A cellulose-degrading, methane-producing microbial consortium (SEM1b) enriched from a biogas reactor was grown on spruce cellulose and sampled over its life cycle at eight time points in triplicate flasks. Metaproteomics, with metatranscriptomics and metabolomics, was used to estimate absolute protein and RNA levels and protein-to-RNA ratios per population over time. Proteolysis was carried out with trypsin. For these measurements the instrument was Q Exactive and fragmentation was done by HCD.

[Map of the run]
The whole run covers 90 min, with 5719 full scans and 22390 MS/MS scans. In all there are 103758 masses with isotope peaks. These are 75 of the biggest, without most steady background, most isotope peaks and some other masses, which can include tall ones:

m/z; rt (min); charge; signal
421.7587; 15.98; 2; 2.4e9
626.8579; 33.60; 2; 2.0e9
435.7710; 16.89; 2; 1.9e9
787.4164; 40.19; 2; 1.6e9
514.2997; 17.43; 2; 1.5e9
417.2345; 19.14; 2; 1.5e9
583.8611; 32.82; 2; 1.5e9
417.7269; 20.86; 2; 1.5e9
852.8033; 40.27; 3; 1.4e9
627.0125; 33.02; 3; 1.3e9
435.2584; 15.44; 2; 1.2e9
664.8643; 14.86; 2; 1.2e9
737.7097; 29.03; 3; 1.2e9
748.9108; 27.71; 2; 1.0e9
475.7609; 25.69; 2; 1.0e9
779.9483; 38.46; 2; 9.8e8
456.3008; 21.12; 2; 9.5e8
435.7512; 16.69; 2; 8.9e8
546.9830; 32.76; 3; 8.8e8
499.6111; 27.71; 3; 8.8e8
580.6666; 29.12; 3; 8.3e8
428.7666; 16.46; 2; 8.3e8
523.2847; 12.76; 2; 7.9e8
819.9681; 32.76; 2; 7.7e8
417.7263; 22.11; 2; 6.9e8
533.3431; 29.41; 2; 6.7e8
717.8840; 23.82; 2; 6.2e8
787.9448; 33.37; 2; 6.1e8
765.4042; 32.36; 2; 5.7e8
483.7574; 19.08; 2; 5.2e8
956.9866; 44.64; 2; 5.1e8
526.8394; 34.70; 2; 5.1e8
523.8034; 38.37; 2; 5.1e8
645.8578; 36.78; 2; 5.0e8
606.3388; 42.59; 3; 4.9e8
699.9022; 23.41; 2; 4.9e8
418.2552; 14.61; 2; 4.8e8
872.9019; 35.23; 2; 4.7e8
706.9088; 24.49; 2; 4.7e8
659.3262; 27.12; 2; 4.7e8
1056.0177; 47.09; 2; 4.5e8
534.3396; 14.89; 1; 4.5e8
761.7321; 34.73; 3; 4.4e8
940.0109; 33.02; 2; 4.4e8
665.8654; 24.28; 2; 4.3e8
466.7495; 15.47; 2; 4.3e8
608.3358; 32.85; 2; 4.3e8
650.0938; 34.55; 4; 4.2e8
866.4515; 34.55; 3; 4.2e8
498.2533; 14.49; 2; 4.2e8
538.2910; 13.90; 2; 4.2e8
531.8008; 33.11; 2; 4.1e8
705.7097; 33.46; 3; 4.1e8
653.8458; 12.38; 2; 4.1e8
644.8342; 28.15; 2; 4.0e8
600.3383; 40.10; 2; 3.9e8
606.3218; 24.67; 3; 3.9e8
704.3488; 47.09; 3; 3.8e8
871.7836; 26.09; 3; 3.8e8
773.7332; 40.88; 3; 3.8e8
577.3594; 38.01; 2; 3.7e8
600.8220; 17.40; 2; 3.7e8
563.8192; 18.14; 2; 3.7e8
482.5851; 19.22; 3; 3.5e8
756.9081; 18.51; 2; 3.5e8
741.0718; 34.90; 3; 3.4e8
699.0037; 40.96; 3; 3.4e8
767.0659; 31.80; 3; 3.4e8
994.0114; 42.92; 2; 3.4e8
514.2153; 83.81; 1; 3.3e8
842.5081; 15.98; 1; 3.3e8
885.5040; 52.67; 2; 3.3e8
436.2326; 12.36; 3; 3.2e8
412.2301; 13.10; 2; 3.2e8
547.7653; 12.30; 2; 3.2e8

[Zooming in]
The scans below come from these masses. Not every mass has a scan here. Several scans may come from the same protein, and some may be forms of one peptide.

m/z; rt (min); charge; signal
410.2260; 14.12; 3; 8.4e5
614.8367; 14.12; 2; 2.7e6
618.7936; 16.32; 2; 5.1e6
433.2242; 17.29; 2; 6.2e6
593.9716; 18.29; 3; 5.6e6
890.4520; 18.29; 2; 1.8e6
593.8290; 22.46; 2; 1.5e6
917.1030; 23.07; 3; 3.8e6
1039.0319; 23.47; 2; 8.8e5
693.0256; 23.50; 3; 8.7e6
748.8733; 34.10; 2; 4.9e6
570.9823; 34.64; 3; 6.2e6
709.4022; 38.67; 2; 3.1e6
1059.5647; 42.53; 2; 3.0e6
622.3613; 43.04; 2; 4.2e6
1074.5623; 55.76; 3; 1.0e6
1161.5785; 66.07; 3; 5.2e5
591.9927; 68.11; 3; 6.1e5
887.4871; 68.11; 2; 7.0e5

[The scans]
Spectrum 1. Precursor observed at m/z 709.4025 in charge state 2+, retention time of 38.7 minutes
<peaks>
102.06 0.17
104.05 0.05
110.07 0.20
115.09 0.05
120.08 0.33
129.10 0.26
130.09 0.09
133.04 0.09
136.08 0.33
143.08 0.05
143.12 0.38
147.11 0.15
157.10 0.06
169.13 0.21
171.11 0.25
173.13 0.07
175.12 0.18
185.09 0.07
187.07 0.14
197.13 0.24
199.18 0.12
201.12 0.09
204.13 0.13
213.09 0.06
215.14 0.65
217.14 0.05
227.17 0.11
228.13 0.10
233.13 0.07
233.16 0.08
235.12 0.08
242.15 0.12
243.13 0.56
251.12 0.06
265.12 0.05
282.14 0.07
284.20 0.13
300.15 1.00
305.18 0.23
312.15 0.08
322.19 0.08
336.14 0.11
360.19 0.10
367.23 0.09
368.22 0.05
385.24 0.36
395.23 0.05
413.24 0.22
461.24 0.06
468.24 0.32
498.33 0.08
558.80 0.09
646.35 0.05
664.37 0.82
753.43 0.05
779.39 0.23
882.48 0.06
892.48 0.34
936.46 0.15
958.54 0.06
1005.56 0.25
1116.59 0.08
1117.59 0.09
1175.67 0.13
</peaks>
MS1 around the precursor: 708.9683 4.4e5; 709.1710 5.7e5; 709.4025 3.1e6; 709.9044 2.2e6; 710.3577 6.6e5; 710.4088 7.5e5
Explained peaks: 147.11 y1 | 204.13 y2 | 305.18 y3 | 468.24 y4 | 664.37 y6 | 779.39 y7 | 892.48 y8 | 1005.56 y9 | 1175.67 y11 | 243.13 b2 | 300.15 b3 | 413.24 b4 | 129.10 y1-H2O | 130.09 y1-NH3 | 646.35 y6-H2O | 282.14 b3-H2O | 395.23 b4-H2O | 215.14 a2 | 385.24 a4 | 169.13 int PV-CO | 185.09 int DP-CO | 187.07 int EG | 197.13 int PV | 199.18 int II-CO | 213.09 int DP | 227.17 int II | 265.12 int YT | 284.20 int GII | 312.15 int DPV | 360.19 int PVY | 461.24 int PVYT | 102.06 immonium E | 136.08 immonium Y
Sequence: LEGIILDPVYTGK
Reliability: almost certain, 99%
Source protein: D-cysteine desulfhydrase (SAMN05660923_00823, A0A1H2TW49, Tepidimicrobium xylanilyticum)
Probably mixed in: GIAASSGSAC(cam)TSGSLDPSHVLLAIGLPHEIAHGSLR (5+, m/z 708.57): 171.11 b2 | 175.12 y1 | 242.15 b3 | 753.43 y7 | 882.48 y8 | 1116.59 y10

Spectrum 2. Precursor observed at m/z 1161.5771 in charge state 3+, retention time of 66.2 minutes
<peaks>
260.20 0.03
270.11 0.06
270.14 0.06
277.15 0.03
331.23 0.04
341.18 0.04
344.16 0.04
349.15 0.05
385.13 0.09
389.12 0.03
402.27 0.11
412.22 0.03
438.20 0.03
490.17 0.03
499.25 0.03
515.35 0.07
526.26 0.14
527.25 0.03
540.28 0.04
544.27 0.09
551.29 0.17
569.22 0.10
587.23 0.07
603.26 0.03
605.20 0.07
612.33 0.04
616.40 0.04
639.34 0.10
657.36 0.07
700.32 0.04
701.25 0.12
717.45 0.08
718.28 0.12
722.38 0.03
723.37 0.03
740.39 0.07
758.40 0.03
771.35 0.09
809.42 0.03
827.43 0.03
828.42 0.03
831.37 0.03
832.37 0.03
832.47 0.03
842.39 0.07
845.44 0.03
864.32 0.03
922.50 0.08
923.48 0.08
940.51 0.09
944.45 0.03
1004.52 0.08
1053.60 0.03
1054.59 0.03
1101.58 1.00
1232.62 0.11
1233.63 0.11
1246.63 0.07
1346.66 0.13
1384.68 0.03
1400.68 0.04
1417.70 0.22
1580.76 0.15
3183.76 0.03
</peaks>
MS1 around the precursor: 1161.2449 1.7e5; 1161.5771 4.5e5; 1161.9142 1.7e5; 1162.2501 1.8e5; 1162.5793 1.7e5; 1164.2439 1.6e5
Explained peaks: none
Sequence: unknown

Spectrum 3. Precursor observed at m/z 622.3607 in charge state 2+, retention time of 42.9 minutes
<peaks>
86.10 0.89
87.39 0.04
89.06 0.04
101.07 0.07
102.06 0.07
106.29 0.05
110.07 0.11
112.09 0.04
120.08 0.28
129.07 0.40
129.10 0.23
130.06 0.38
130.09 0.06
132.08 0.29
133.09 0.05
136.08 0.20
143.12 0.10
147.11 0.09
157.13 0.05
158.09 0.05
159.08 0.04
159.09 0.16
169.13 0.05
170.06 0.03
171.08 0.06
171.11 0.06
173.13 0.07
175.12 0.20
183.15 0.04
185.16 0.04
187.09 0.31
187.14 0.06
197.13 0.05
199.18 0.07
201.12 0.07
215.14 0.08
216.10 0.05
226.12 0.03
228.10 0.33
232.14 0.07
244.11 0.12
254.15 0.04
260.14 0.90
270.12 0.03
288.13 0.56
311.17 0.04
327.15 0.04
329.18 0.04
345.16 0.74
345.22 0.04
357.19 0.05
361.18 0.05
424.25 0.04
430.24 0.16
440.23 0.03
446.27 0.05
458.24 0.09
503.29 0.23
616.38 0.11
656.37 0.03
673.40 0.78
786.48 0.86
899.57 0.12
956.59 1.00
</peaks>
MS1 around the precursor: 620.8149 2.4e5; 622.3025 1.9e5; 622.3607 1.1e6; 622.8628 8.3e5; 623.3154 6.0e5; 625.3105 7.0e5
Explained peaks: 175.12 y1 | 232.14 y2 | 345.22 y3 | 446.27 y4 | 503.29 y5 | 616.38 y6 | 673.40 y7 | 786.48 y8 | 899.57 y9 | 956.59 y10 | 288.13 b2 | 345.16 b3 | 458.24 b4 | 158.09 y1-NH3 | 656.37 y7-NH3 | 270.12 b2-H2O | 327.15 b3-H2O | 440.23 b4-H2O | 260.14 a2 | 430.24 a4 | 143.12 int GI-CO | 159.08 int GT | 171.11 int GI | 187.14 int TI-CO | 197.13 int TI-H2O | 215.14 int TI | 244.11 int WG | 329.18 int GLGT | 357.19 int WGI | 86.10 immonium L/I | 112.09 immonium R-NH3 | 159.09 immonium W
Sequence: TWGIIGLGTIGR
Reliability: almost certain, 99%
Source protein: D-isomer specific 2-hydroxyacid dehydrogenase NAD-binding protein (Cthe_0276, A3DC36, Acetivibrio thermocellus)

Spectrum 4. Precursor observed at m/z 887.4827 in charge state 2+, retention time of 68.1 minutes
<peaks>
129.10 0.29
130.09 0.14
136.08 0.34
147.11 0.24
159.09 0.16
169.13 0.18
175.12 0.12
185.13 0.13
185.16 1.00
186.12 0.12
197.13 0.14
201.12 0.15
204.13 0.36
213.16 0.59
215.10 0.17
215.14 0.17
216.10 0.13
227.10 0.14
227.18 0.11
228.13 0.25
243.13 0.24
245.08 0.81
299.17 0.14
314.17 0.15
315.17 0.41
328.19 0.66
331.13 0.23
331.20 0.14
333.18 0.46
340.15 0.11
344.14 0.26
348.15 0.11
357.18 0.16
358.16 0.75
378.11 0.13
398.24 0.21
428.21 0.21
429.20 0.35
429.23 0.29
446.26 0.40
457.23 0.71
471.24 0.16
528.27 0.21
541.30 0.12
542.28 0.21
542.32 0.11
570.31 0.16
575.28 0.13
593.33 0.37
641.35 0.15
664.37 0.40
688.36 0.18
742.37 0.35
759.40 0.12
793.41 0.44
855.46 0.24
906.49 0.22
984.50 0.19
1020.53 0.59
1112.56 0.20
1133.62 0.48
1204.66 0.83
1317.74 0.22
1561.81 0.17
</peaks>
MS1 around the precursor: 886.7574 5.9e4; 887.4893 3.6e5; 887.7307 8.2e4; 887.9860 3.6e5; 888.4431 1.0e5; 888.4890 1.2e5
Explained peaks: 147.11 y1 | 204.13 y2 | 333.18 y3 | 446.26 y4 | 593.33 y5 | 664.37 y6 | 793.41 y7 | 906.49 y8 | 1020.53 y9 | 1133.62 y10 | 1204.66 y11 | 1317.74 y12 | 1561.81 y14 | 213.16 b2 | 328.19 b3 | 457.23 b4 | 570.31 b5 | 641.35 b6 | 129.10 y1-H2O | 130.09 y1-NH3 | 186.12 y2-H2O | 315.17 y3-H2O | 429.23 y4-NH3 | 185.16 a2 | 542.32 a5 | 185.13 int IA | 215.10 int VD | 215.14 int EI-CO | 228.13 int LN | 243.13 int EI | 245.08 int DE | 299.17 int ALN | 314.17 int EIA | 340.15 int DEI-H2O | 344.14 int VDE | 348.15 int EAF | 357.18 int NIE | 358.16 int DEI | 428.21 int NIEA | 429.20 int DEIA
Sequence: LVDEIALNIEAFIEGK
Reliability: almost certain, 99%
Source protein: D-isomer specific 2-hydroxyacid dehydrogenase NAD-binding protein (Cthe_0276, A3DC36, Acetivibrio thermocellus)

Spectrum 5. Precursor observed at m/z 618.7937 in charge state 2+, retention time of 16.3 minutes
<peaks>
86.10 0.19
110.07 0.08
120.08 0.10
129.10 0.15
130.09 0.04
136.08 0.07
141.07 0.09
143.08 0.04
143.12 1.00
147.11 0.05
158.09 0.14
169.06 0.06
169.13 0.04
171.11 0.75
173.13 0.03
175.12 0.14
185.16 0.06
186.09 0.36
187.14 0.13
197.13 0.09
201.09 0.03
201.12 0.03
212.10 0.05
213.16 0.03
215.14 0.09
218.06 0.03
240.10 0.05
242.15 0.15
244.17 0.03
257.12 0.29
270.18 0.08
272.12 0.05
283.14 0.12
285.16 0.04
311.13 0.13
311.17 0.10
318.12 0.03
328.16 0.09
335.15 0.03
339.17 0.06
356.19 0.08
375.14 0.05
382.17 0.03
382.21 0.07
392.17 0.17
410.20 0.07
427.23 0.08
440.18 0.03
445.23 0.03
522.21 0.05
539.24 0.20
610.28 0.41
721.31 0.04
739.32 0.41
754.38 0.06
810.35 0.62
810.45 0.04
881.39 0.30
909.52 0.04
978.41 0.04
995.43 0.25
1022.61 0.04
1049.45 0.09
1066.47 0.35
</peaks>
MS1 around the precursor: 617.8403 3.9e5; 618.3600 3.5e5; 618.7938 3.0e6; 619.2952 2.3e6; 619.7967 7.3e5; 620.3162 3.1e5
Explained peaks: 175.12 y1 | 335.15 y2 | 392.17 y3 | 539.24 y4 | 610.28 y5 | 739.32 y6 | 810.35 y7 | 881.39 y8 | 995.43 y9 | 1066.47 y10 | 171.11 b2 | 242.15 b3 | 356.19 b4 | 427.23 b5 | 158.09 y1-NH3 | 318.12 y2-NH3 | 375.14 y3-NH3 | 522.21 y4-NH3 | 721.31 y6-H2O | 978.41 y9-NH3 | 1049.45 y10-NH3 | 339.17 b4-NH3 | 410.20 b5-NH3 | 143.12 a2 | 143.08 int AA | 186.09 int AN | 201.09 int AE | 218.06 int GC(cam) | 257.12 int ANA | 272.12 int AAE | 285.16 int VAN | 328.16 int ANAA | 120.08 immonium F
Sequence: AVANAAEAFGC(cam)R
Reliability: almost certain, 99%
Source protein: D-isomer specific 2-hydroxyacid dehydrogenase NAD-binding protein (Cthe_0276, A3DC36, Acetivibrio thermocellus)

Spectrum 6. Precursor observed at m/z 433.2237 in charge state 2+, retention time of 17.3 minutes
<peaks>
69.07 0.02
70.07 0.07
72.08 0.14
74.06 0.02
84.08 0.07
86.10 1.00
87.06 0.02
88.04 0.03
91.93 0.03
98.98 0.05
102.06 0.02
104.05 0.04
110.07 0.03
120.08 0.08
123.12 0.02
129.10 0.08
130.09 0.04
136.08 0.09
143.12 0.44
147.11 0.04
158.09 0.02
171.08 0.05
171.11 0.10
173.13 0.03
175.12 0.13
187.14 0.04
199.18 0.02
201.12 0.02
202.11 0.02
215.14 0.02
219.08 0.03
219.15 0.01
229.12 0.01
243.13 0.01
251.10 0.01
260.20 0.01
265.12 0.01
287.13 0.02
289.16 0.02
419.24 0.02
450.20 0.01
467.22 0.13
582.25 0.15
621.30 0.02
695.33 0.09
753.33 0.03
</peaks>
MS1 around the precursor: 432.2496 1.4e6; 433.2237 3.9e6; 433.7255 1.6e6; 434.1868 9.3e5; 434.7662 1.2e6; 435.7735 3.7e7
Explained peaks: 175.12 y1 | 467.22 y3 | 582.25 y4 | 695.33 y5 | 171.11 b2 | 158.09 y1-NH3 | 287.13 y2-NH3 | 450.20 y3-NH3 | 143.12 a2 | 201.12 int ID-CO | 229.12 int ID | 86.10 immonium L/I | 88.04 immonium D | 102.06 immonium E | 136.08 immonium Y
Sequence: GLIDYER
Reliability: more likely than not, 75%
Source protein: D-isomer specific 2-hydroxyacid dehydrogenase NAD-binding protein (Cthe_0276, A3DC36, Acetivibrio thermocellus), if the peptide is right

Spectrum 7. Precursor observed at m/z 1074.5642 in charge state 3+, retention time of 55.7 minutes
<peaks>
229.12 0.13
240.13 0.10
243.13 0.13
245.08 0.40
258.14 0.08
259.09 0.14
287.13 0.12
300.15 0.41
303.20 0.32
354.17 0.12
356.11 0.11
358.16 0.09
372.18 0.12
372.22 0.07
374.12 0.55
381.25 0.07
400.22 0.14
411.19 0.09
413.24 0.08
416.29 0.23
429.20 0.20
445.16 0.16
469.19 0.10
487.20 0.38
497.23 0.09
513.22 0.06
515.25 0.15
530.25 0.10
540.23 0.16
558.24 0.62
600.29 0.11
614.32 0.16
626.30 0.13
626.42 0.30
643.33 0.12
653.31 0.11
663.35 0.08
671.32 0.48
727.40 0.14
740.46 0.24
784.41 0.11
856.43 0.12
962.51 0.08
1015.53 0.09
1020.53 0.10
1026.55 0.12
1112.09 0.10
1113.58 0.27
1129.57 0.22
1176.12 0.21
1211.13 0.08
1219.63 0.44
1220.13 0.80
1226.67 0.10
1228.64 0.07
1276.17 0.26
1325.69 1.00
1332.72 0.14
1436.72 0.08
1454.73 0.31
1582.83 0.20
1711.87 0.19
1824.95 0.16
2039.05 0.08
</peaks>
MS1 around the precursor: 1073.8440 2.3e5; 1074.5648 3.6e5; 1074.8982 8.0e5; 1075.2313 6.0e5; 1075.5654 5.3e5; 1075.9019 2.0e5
Explained peaks: 303.20 y3 | 416.29 y4 | 626.42 y6 | 740.46 y7 | 1015.53 y9 | 1129.57 y10 | 1228.64 y11 | 1325.69 y12 | 663.35 y12^2 | 1454.73 y13 | 1582.83 y14 | 1711.87 y15 | 856.43 y15^2 | 1824.95 y16 | 962.51 y17^2 | 2039.05 y18 | 1112.09 y20^2 | 1176.12 y22^2 | 1219.63 y23^2 | 1276.17 y24^2 | 1332.72 y25^2 | 300.15 b3 | 429.20 b4 | 558.24 b5 | 671.32 b6 | 784.41 b7 | 1436.72 y13-H2O | 1211.13 y23-NH3^2 | 411.19 b4-H2O | 540.23 b5-H2O | 653.31 b6-H2O | 530.25 a5 | 643.33 a6 | 229.12 int LD | 240.13 int EK-H2O | 243.13 int EL | 245.08 int DE | 258.14 int EK | 259.09 int EE | 287.13 int SGAA | 354.17 int EEL-H2O | 356.11 int DEE-H2O | 358.16 int LDE | 372.18 int EEL | 374.12 int DEE | 381.25 int PLLG | 487.20 int LDEE | 1220.13 y23^2 isotope
Sequence: ALDEELISGAALDVLEKEPVNC(cam)DNPLLGVK
Reliability: almost certain, 99%
Source protein: D-isomer specific 2-hydroxyacid dehydrogenase NAD-binding protein (Cthe_0276, A3DC36, Acetivibrio thermocellus)

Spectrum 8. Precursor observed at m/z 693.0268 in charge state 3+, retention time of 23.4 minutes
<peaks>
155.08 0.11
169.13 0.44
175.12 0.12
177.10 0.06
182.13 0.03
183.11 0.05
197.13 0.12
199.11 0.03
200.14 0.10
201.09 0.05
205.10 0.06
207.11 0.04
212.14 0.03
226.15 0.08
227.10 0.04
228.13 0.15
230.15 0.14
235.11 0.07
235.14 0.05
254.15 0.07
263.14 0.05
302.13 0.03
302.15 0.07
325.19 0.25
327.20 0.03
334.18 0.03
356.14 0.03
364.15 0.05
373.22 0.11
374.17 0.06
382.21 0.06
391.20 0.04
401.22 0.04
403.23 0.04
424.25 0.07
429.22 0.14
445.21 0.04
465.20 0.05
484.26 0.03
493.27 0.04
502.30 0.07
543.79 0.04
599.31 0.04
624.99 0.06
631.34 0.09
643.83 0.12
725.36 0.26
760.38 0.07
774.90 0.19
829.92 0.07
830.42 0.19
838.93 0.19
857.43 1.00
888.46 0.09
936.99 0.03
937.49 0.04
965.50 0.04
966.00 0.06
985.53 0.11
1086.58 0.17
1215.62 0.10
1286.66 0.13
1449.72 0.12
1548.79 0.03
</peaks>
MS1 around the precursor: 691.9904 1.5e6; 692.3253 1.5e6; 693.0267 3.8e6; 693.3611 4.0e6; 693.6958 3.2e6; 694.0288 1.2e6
Explained peaks: 175.12 y1 | 403.23 y3 | 502.30 y4 | 631.34 y5 | 760.38 y6 | 857.43 y7 | 429.22 y7^2 | 985.53 y8 | 493.27 y8^2 | 1086.58 y9 | 543.79 y9^2 | 1215.62 y10 | 1286.66 y11 | 643.83 y11^2 | 1449.72 y12 | 725.36 y12^2 | 1548.79 y13 | 774.90 y13^2 | 838.93 y14^2 | 888.46 y15^2 | 936.99 y16^2 | 624.99 y16^3 | 965.50 y17^2 | 205.10 b2 | 302.15 b3 | 401.22 b4 | 599.31 y10-H2O^2 | 829.92 y14-H2O^2 | 830.42 y14-NH3^2 | 177.10 a2 | 373.22 a4 | 155.08 int GP | 169.13 int PV-CO | 197.13 int PV | 199.11 int PE-CO | 200.14 int VQ-CO | 201.09 int AE | 207.11 int YA-CO | 212.14 int TK-H2O | 226.15 int KP | 227.10 int PE | 228.13 int VQ | 230.15 int TK | 235.11 int YA | 235.14 int VY-CO | 254.15 int GPV | 263.14 int VY | 302.13 int AET | 325.19 int PVQ | 327.20 int VQV | 334.18 int VYA | 356.14 int PEE | 364.15 int YAE | 382.21 int GPVQ | 391.20 int QVY | 424.25 int PVQV | 465.20 int YAET | 937.49 y16^2 isotope | 966.00 y17^2 isotope
Sequence: FGPVQVYAETKPEEVVER
Reliability: almost certain, 99%
Source protein: D-isomer specific 2-hydroxyacid dehydrogenase NAD-binding protein (Cthe_0276, A3DC36, Acetivibrio thermocellus)

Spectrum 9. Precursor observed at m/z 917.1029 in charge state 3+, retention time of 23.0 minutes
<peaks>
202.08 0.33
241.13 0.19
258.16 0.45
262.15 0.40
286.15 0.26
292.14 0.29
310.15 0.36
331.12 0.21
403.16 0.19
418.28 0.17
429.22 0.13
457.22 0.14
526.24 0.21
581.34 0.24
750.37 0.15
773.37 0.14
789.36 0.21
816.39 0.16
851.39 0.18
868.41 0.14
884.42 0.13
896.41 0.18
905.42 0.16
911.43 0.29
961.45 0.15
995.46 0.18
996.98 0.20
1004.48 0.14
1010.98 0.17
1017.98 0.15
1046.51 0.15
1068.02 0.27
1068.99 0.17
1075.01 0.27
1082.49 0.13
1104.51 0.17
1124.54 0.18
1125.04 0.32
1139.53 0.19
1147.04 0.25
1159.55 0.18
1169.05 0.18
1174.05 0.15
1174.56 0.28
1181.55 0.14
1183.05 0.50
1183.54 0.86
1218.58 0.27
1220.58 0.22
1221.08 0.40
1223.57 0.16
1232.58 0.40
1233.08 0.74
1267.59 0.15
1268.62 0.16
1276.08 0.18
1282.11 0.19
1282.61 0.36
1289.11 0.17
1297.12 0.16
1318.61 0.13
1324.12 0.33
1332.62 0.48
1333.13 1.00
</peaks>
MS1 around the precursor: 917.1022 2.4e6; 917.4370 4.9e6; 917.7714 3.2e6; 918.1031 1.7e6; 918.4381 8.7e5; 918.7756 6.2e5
Explained peaks: none
Sequence: unassigned

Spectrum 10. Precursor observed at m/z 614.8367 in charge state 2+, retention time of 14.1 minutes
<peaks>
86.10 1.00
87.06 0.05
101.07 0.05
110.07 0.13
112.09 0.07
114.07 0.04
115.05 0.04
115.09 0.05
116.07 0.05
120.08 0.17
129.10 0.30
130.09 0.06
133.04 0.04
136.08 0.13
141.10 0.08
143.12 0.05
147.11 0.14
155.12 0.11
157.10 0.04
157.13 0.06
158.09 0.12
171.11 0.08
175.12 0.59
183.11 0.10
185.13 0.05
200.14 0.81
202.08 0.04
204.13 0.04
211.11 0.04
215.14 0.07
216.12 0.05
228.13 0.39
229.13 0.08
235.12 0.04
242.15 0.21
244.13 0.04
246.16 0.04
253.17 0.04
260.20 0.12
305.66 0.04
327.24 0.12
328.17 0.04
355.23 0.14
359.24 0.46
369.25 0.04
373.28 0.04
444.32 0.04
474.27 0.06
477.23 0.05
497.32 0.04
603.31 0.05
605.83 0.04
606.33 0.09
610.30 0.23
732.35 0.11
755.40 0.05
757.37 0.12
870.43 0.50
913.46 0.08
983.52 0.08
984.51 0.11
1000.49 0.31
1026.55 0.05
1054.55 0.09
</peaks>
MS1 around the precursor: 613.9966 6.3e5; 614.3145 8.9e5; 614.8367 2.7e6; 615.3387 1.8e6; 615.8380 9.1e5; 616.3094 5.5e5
Explained peaks: 175.12 y1 | 246.16 y2 | 359.24 y3 | 474.27 y4 | 603.31 y5 | 732.35 y6 | 115.05 b2 | 228.13 b3 | 497.32 b5 | 755.40 b7 | 870.43 b8 | 983.52 b9 | 1054.55 b10 | 158.09 y1-NH3 | 229.13 y2-NH3 | 984.51 y8-NH3 | 87.06 a2 | 200.14 a3 | 1026.55 a10 | 605.83 prec-H2O^2 | 606.33 prec-NH3^2 | 143.12 int GI-CO | 157.13 int LA-CO | 171.11 int GI | 185.13 int LA | 86.10 immonium L/I | 112.09 immonium R-NH3
Sequence: GGIIREEDLAR
Reliability: almost certain, 99%
Source protein: D-isomer specific 2-hydroxyacid dehydrogenase NAD-binding protein (Cthe_0276, A3DC36, Acetivibrio thermocellus)

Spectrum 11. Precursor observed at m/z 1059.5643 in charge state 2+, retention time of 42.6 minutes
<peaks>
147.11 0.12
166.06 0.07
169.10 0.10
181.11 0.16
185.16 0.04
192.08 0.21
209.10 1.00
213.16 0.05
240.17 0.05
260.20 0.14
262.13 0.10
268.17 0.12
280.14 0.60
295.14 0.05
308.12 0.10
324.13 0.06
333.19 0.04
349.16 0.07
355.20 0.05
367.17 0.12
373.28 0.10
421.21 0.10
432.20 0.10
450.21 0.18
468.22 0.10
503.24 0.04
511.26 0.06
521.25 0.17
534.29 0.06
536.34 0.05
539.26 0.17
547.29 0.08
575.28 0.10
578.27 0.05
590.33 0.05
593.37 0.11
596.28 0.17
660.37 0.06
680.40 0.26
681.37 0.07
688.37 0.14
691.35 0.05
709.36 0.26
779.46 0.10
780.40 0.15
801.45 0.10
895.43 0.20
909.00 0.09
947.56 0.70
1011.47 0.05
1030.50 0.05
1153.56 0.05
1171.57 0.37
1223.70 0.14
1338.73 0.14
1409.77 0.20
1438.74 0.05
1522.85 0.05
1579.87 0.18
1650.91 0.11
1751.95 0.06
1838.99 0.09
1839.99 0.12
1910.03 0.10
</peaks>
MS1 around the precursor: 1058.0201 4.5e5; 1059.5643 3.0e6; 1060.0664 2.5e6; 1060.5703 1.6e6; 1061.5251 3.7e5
Explained peaks: none
Sequence: unknown

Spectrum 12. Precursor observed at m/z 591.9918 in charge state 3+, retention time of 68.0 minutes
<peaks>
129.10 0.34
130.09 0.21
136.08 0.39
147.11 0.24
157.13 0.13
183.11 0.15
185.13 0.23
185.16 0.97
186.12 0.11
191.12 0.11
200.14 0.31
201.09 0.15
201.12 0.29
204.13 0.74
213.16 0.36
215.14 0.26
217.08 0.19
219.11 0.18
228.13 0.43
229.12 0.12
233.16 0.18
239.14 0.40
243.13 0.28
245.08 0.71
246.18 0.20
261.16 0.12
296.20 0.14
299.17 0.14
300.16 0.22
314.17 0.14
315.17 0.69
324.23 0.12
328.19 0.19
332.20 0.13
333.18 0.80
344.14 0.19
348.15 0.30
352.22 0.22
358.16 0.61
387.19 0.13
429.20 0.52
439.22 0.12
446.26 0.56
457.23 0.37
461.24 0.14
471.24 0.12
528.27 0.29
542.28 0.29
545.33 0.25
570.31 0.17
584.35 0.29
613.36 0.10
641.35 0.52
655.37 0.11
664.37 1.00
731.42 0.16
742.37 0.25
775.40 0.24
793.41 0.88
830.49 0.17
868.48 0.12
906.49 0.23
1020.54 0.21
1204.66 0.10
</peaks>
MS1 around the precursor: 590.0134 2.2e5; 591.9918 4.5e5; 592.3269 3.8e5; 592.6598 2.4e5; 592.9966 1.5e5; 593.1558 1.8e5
The same neutral mass as scan 4, at another charge and at about the same time. Shared peaks include that scan's y2, y3, y4, y6, y7, y8, y9 and y11.
Explained peaks: 147.11 y1 | 204.13 y2 | 333.18 y3 | 446.26 y4 | 664.37 y6 | 793.41 y7 | 906.49 y8 | 1020.54 y9 | 1204.66 y11 | 213.16 b2 | 328.19 b3 | 457.23 b4 | 570.31 b5 | 641.35 b6 | 868.48 b8 | 129.10 y1-H2O | 130.09 y1-NH3 | 186.12 y2-H2O | 315.17 y3-H2O | 775.40 y7-H2O | 439.22 b4-H2O | 185.16 a2 | 613.36 a6 | 157.13 int IA-CO | 185.13 int IA | 191.12 int AF-CO | 200.14 int LN-CO | 201.09 int EA | 215.14 int EI-CO | 217.08 int DE-CO | 219.11 int AF | 228.13 int LN | 233.16 int FI-CO | 243.13 int EI | 245.08 int DE | 261.16 int FI | 299.17 int ALN | 300.16 int IEG | 314.17 int EIA | 332.20 int AFI | 344.14 int VDE | 348.15 int EAF | 358.16 int DEI | 429.20 int DEIA | 461.24 int IEAF
Sequence: LVDEIALNIEAFIEGK
Reliability: almost certain, 99%
Source protein: D-isomer specific 2-hydroxyacid dehydrogenase NAD-binding protein (Cthe_0276, A3DC36, Acetivibrio thermocellus)

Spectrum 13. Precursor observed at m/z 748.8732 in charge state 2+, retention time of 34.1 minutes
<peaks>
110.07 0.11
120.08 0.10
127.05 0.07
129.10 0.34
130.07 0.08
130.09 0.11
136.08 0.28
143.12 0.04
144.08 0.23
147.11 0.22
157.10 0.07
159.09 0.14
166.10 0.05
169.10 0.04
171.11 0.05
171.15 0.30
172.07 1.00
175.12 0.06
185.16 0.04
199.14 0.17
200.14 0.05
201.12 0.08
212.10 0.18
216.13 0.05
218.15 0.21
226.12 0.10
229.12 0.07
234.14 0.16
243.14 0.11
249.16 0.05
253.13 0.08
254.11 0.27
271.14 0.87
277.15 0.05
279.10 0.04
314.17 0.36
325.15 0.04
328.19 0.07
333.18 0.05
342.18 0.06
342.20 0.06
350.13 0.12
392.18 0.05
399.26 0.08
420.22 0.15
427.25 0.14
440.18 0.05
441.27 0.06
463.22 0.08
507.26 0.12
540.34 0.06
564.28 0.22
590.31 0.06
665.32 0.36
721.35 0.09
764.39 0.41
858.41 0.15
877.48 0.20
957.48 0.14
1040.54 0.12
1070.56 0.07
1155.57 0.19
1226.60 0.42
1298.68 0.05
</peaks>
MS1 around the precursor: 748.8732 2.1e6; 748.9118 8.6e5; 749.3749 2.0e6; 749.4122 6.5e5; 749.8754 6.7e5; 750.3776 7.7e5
Explained peaks: none
Sequence: no confident match

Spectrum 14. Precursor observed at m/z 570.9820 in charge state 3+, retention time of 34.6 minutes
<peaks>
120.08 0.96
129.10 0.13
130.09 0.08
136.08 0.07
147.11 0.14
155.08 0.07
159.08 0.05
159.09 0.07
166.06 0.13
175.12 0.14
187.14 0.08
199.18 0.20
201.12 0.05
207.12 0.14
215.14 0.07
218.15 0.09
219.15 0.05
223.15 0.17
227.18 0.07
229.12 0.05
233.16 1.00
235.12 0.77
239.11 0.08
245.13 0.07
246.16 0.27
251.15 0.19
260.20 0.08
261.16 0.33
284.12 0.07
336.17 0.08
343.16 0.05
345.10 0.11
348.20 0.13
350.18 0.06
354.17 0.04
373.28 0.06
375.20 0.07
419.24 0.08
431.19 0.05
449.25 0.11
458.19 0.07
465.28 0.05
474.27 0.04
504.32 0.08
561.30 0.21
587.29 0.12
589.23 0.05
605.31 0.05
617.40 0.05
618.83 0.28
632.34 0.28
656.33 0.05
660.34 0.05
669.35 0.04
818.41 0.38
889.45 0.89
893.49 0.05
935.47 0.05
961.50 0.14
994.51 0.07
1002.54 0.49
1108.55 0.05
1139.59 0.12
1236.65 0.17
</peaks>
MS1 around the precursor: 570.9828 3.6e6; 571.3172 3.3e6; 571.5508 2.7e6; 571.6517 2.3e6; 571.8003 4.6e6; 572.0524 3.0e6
Explained peaks: 175.12 y1 | 246.16 y2 | 375.20 y3 | 474.27 y4 | 561.30 y5 | 632.34 y6 | 818.41 y7 | 889.45 y8 | 1002.54 y9 | 1139.59 y10 | 1236.65 y11 | 618.83 y11^2 | 669.35 y12^2 | 261.16 b2 | 660.34 y12-H2O^2 | 233.16 a2 | 159.08 int AS | 187.14 int IT-CO | 201.12 int VE-CO | 207.12 int PH-CO | 215.14 int IT | 223.15 int HI-CO | 229.12 int VE | 235.12 int PH | 251.15 int HI | 336.17 int TPH | 348.20 int PHI | 419.24 int PHIA | 449.25 int ITPH | 120.08 immonium F | 159.09 immonium W
Sequence: LFITPHIAWASVEAR
Reliability: almost certain, 99%
Source protein: D-isomer specific 2-hydroxyacid dehydrogenase NAD-binding protein (Cthe_0276, A3DC36, Acetivibrio thermocellus)
Probably mixed in: IITHPNFNGNTLDNDIMLIK (4+, m/z 571.55): 147.11 y1 | 227.18 b2 | 260.20 y2 | 373.28 y3 | 465.28 b4 | 504.32 y4 | 617.40 y5 | 961.50 y8 | 994.51 b9 | 1108.55 b10

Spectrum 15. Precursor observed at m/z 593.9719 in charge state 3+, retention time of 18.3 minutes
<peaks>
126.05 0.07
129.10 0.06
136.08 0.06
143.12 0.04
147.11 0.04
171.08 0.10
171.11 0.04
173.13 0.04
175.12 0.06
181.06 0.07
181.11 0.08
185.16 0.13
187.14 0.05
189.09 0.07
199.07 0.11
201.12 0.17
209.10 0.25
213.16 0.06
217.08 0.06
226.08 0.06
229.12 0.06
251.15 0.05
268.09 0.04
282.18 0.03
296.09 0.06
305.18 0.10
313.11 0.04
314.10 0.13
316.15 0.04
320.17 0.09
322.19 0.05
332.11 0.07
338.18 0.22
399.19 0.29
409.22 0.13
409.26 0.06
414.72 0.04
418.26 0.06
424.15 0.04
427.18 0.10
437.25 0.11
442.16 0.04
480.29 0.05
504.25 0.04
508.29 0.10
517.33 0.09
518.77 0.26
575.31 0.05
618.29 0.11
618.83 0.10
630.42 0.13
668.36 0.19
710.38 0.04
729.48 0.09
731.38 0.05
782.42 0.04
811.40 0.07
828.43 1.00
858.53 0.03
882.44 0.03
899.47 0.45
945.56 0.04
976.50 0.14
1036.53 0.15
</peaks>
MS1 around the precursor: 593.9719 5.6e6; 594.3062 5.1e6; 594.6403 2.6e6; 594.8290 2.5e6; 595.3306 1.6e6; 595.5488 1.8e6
Explained peaks: 175.12 y1 | 504.25 y4 | 618.29 y5 | 731.38 y6 | 828.43 y7 | 414.72 y7^2 | 899.47 y8 | 1036.53 y9 | 518.77 y9^2 | 575.31 y10^2 | 618.83 y11^2 | 668.36 y12^2 | 782.42 y14^2 | 217.08 b2 | 332.11 b3 | 811.40 y7-NH3 | 882.44 y8-NH3 | 199.07 b2-H2O | 314.10 b3-H2O | 427.18 b4-H2O | 189.09 a2 | 173.13 int SI-CO | 181.11 int HA-CO | 185.16 int IV-CO | 201.12 int SI | 209.10 int HA | 213.16 int IV | 229.12 int DI | 251.15 int IH | 282.18 int APL | 316.15 int SDI | 320.17 int SIH-H2O | 322.19 int IHA | 338.18 int SIH | 409.22 int SIHA | 437.25 int VSIH
Sequence: ESDIVSIHAPLNNNTR
Reliability: almost certain, 99%
Source protein: D-isomer specific 2-hydroxyacid dehydrogenase NAD-binding protein (Cthe_0276, A3DC36, Acetivibrio thermocellus)

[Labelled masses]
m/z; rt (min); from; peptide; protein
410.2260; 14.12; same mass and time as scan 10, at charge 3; GGIIREEDLAR; D-isomer specific 2-hydroxyacid dehydrogenase NAD-binding protein (A3DC36)
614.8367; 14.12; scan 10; GGIIREEDLAR; D-isomer specific 2-hydroxyacid dehydrogenase NAD-binding protein (A3DC36)
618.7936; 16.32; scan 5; AVANAAEAFGC(cam)R; D-isomer specific 2-hydroxyacid dehydrogenase NAD-binding protein (A3DC36)
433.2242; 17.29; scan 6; GLIDYER (uncertain); D-isomer specific 2-hydroxyacid dehydrogenase NAD-binding protein (A3DC36), if the peptide is right
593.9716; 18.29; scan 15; ESDIVSIHAPLNNNTR; D-isomer specific 2-hydroxyacid dehydrogenase NAD-binding protein (A3DC36)
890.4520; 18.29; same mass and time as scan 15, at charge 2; ESDIVSIHAPLNNNTR; D-isomer specific 2-hydroxyacid dehydrogenase NAD-binding protein (A3DC36)
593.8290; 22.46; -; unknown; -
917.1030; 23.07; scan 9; unknown; -
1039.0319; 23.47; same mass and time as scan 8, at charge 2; FGPVQVYAETKPEEVVER; D-isomer specific 2-hydroxyacid dehydrogenase NAD-binding protein (A3DC36)
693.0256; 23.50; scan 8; FGPVQVYAETKPEEVVER; D-isomer specific 2-hydroxyacid dehydrogenase NAD-binding protein (A3DC36)
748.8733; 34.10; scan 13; unknown; -
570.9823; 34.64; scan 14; LFITPHIAWASVEAR; D-isomer specific 2-hydroxyacid dehydrogenase NAD-binding protein (A3DC36)
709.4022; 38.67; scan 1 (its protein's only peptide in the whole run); LEGIILDPVYTGK; D-cysteine desulfhydrase (A0A1H2TW49) (rests on one peptide)
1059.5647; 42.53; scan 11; unknown; -
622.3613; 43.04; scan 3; TWGIIGLGTIGR; D-isomer specific 2-hydroxyacid dehydrogenase NAD-binding protein (A3DC36)
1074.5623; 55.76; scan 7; ALDEELISGAALDVLEKEPVNC(cam)DNPLLGVK; D-isomer specific 2-hydroxyacid dehydrogenase NAD-binding protein (A3DC36)
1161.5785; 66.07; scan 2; unknown; -
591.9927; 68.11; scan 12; LVDEIALNIEAFIEGK; D-isomer specific 2-hydroxyacid dehydrogenase NAD-binding protein (A3DC36)
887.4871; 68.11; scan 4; LVDEIALNIEAFIEGK; D-isomer specific 2-hydroxyacid dehydrogenase NAD-binding protein (A3DC36)

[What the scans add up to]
- Scans 3, 4, 5, 7, 8, 10, 12, 14 and 15: 8 peptides of D-isomer specific 2-hydroxyacid dehydrogenase NAD-binding protein (Cthe_0276, A3DC36, Acetivibrio thermocellus). These scans cover residues 24-41, 149-172, 198-213, 236-276, 281-295 and 298-313 of its 319 residues. Scan 6 may belong here too.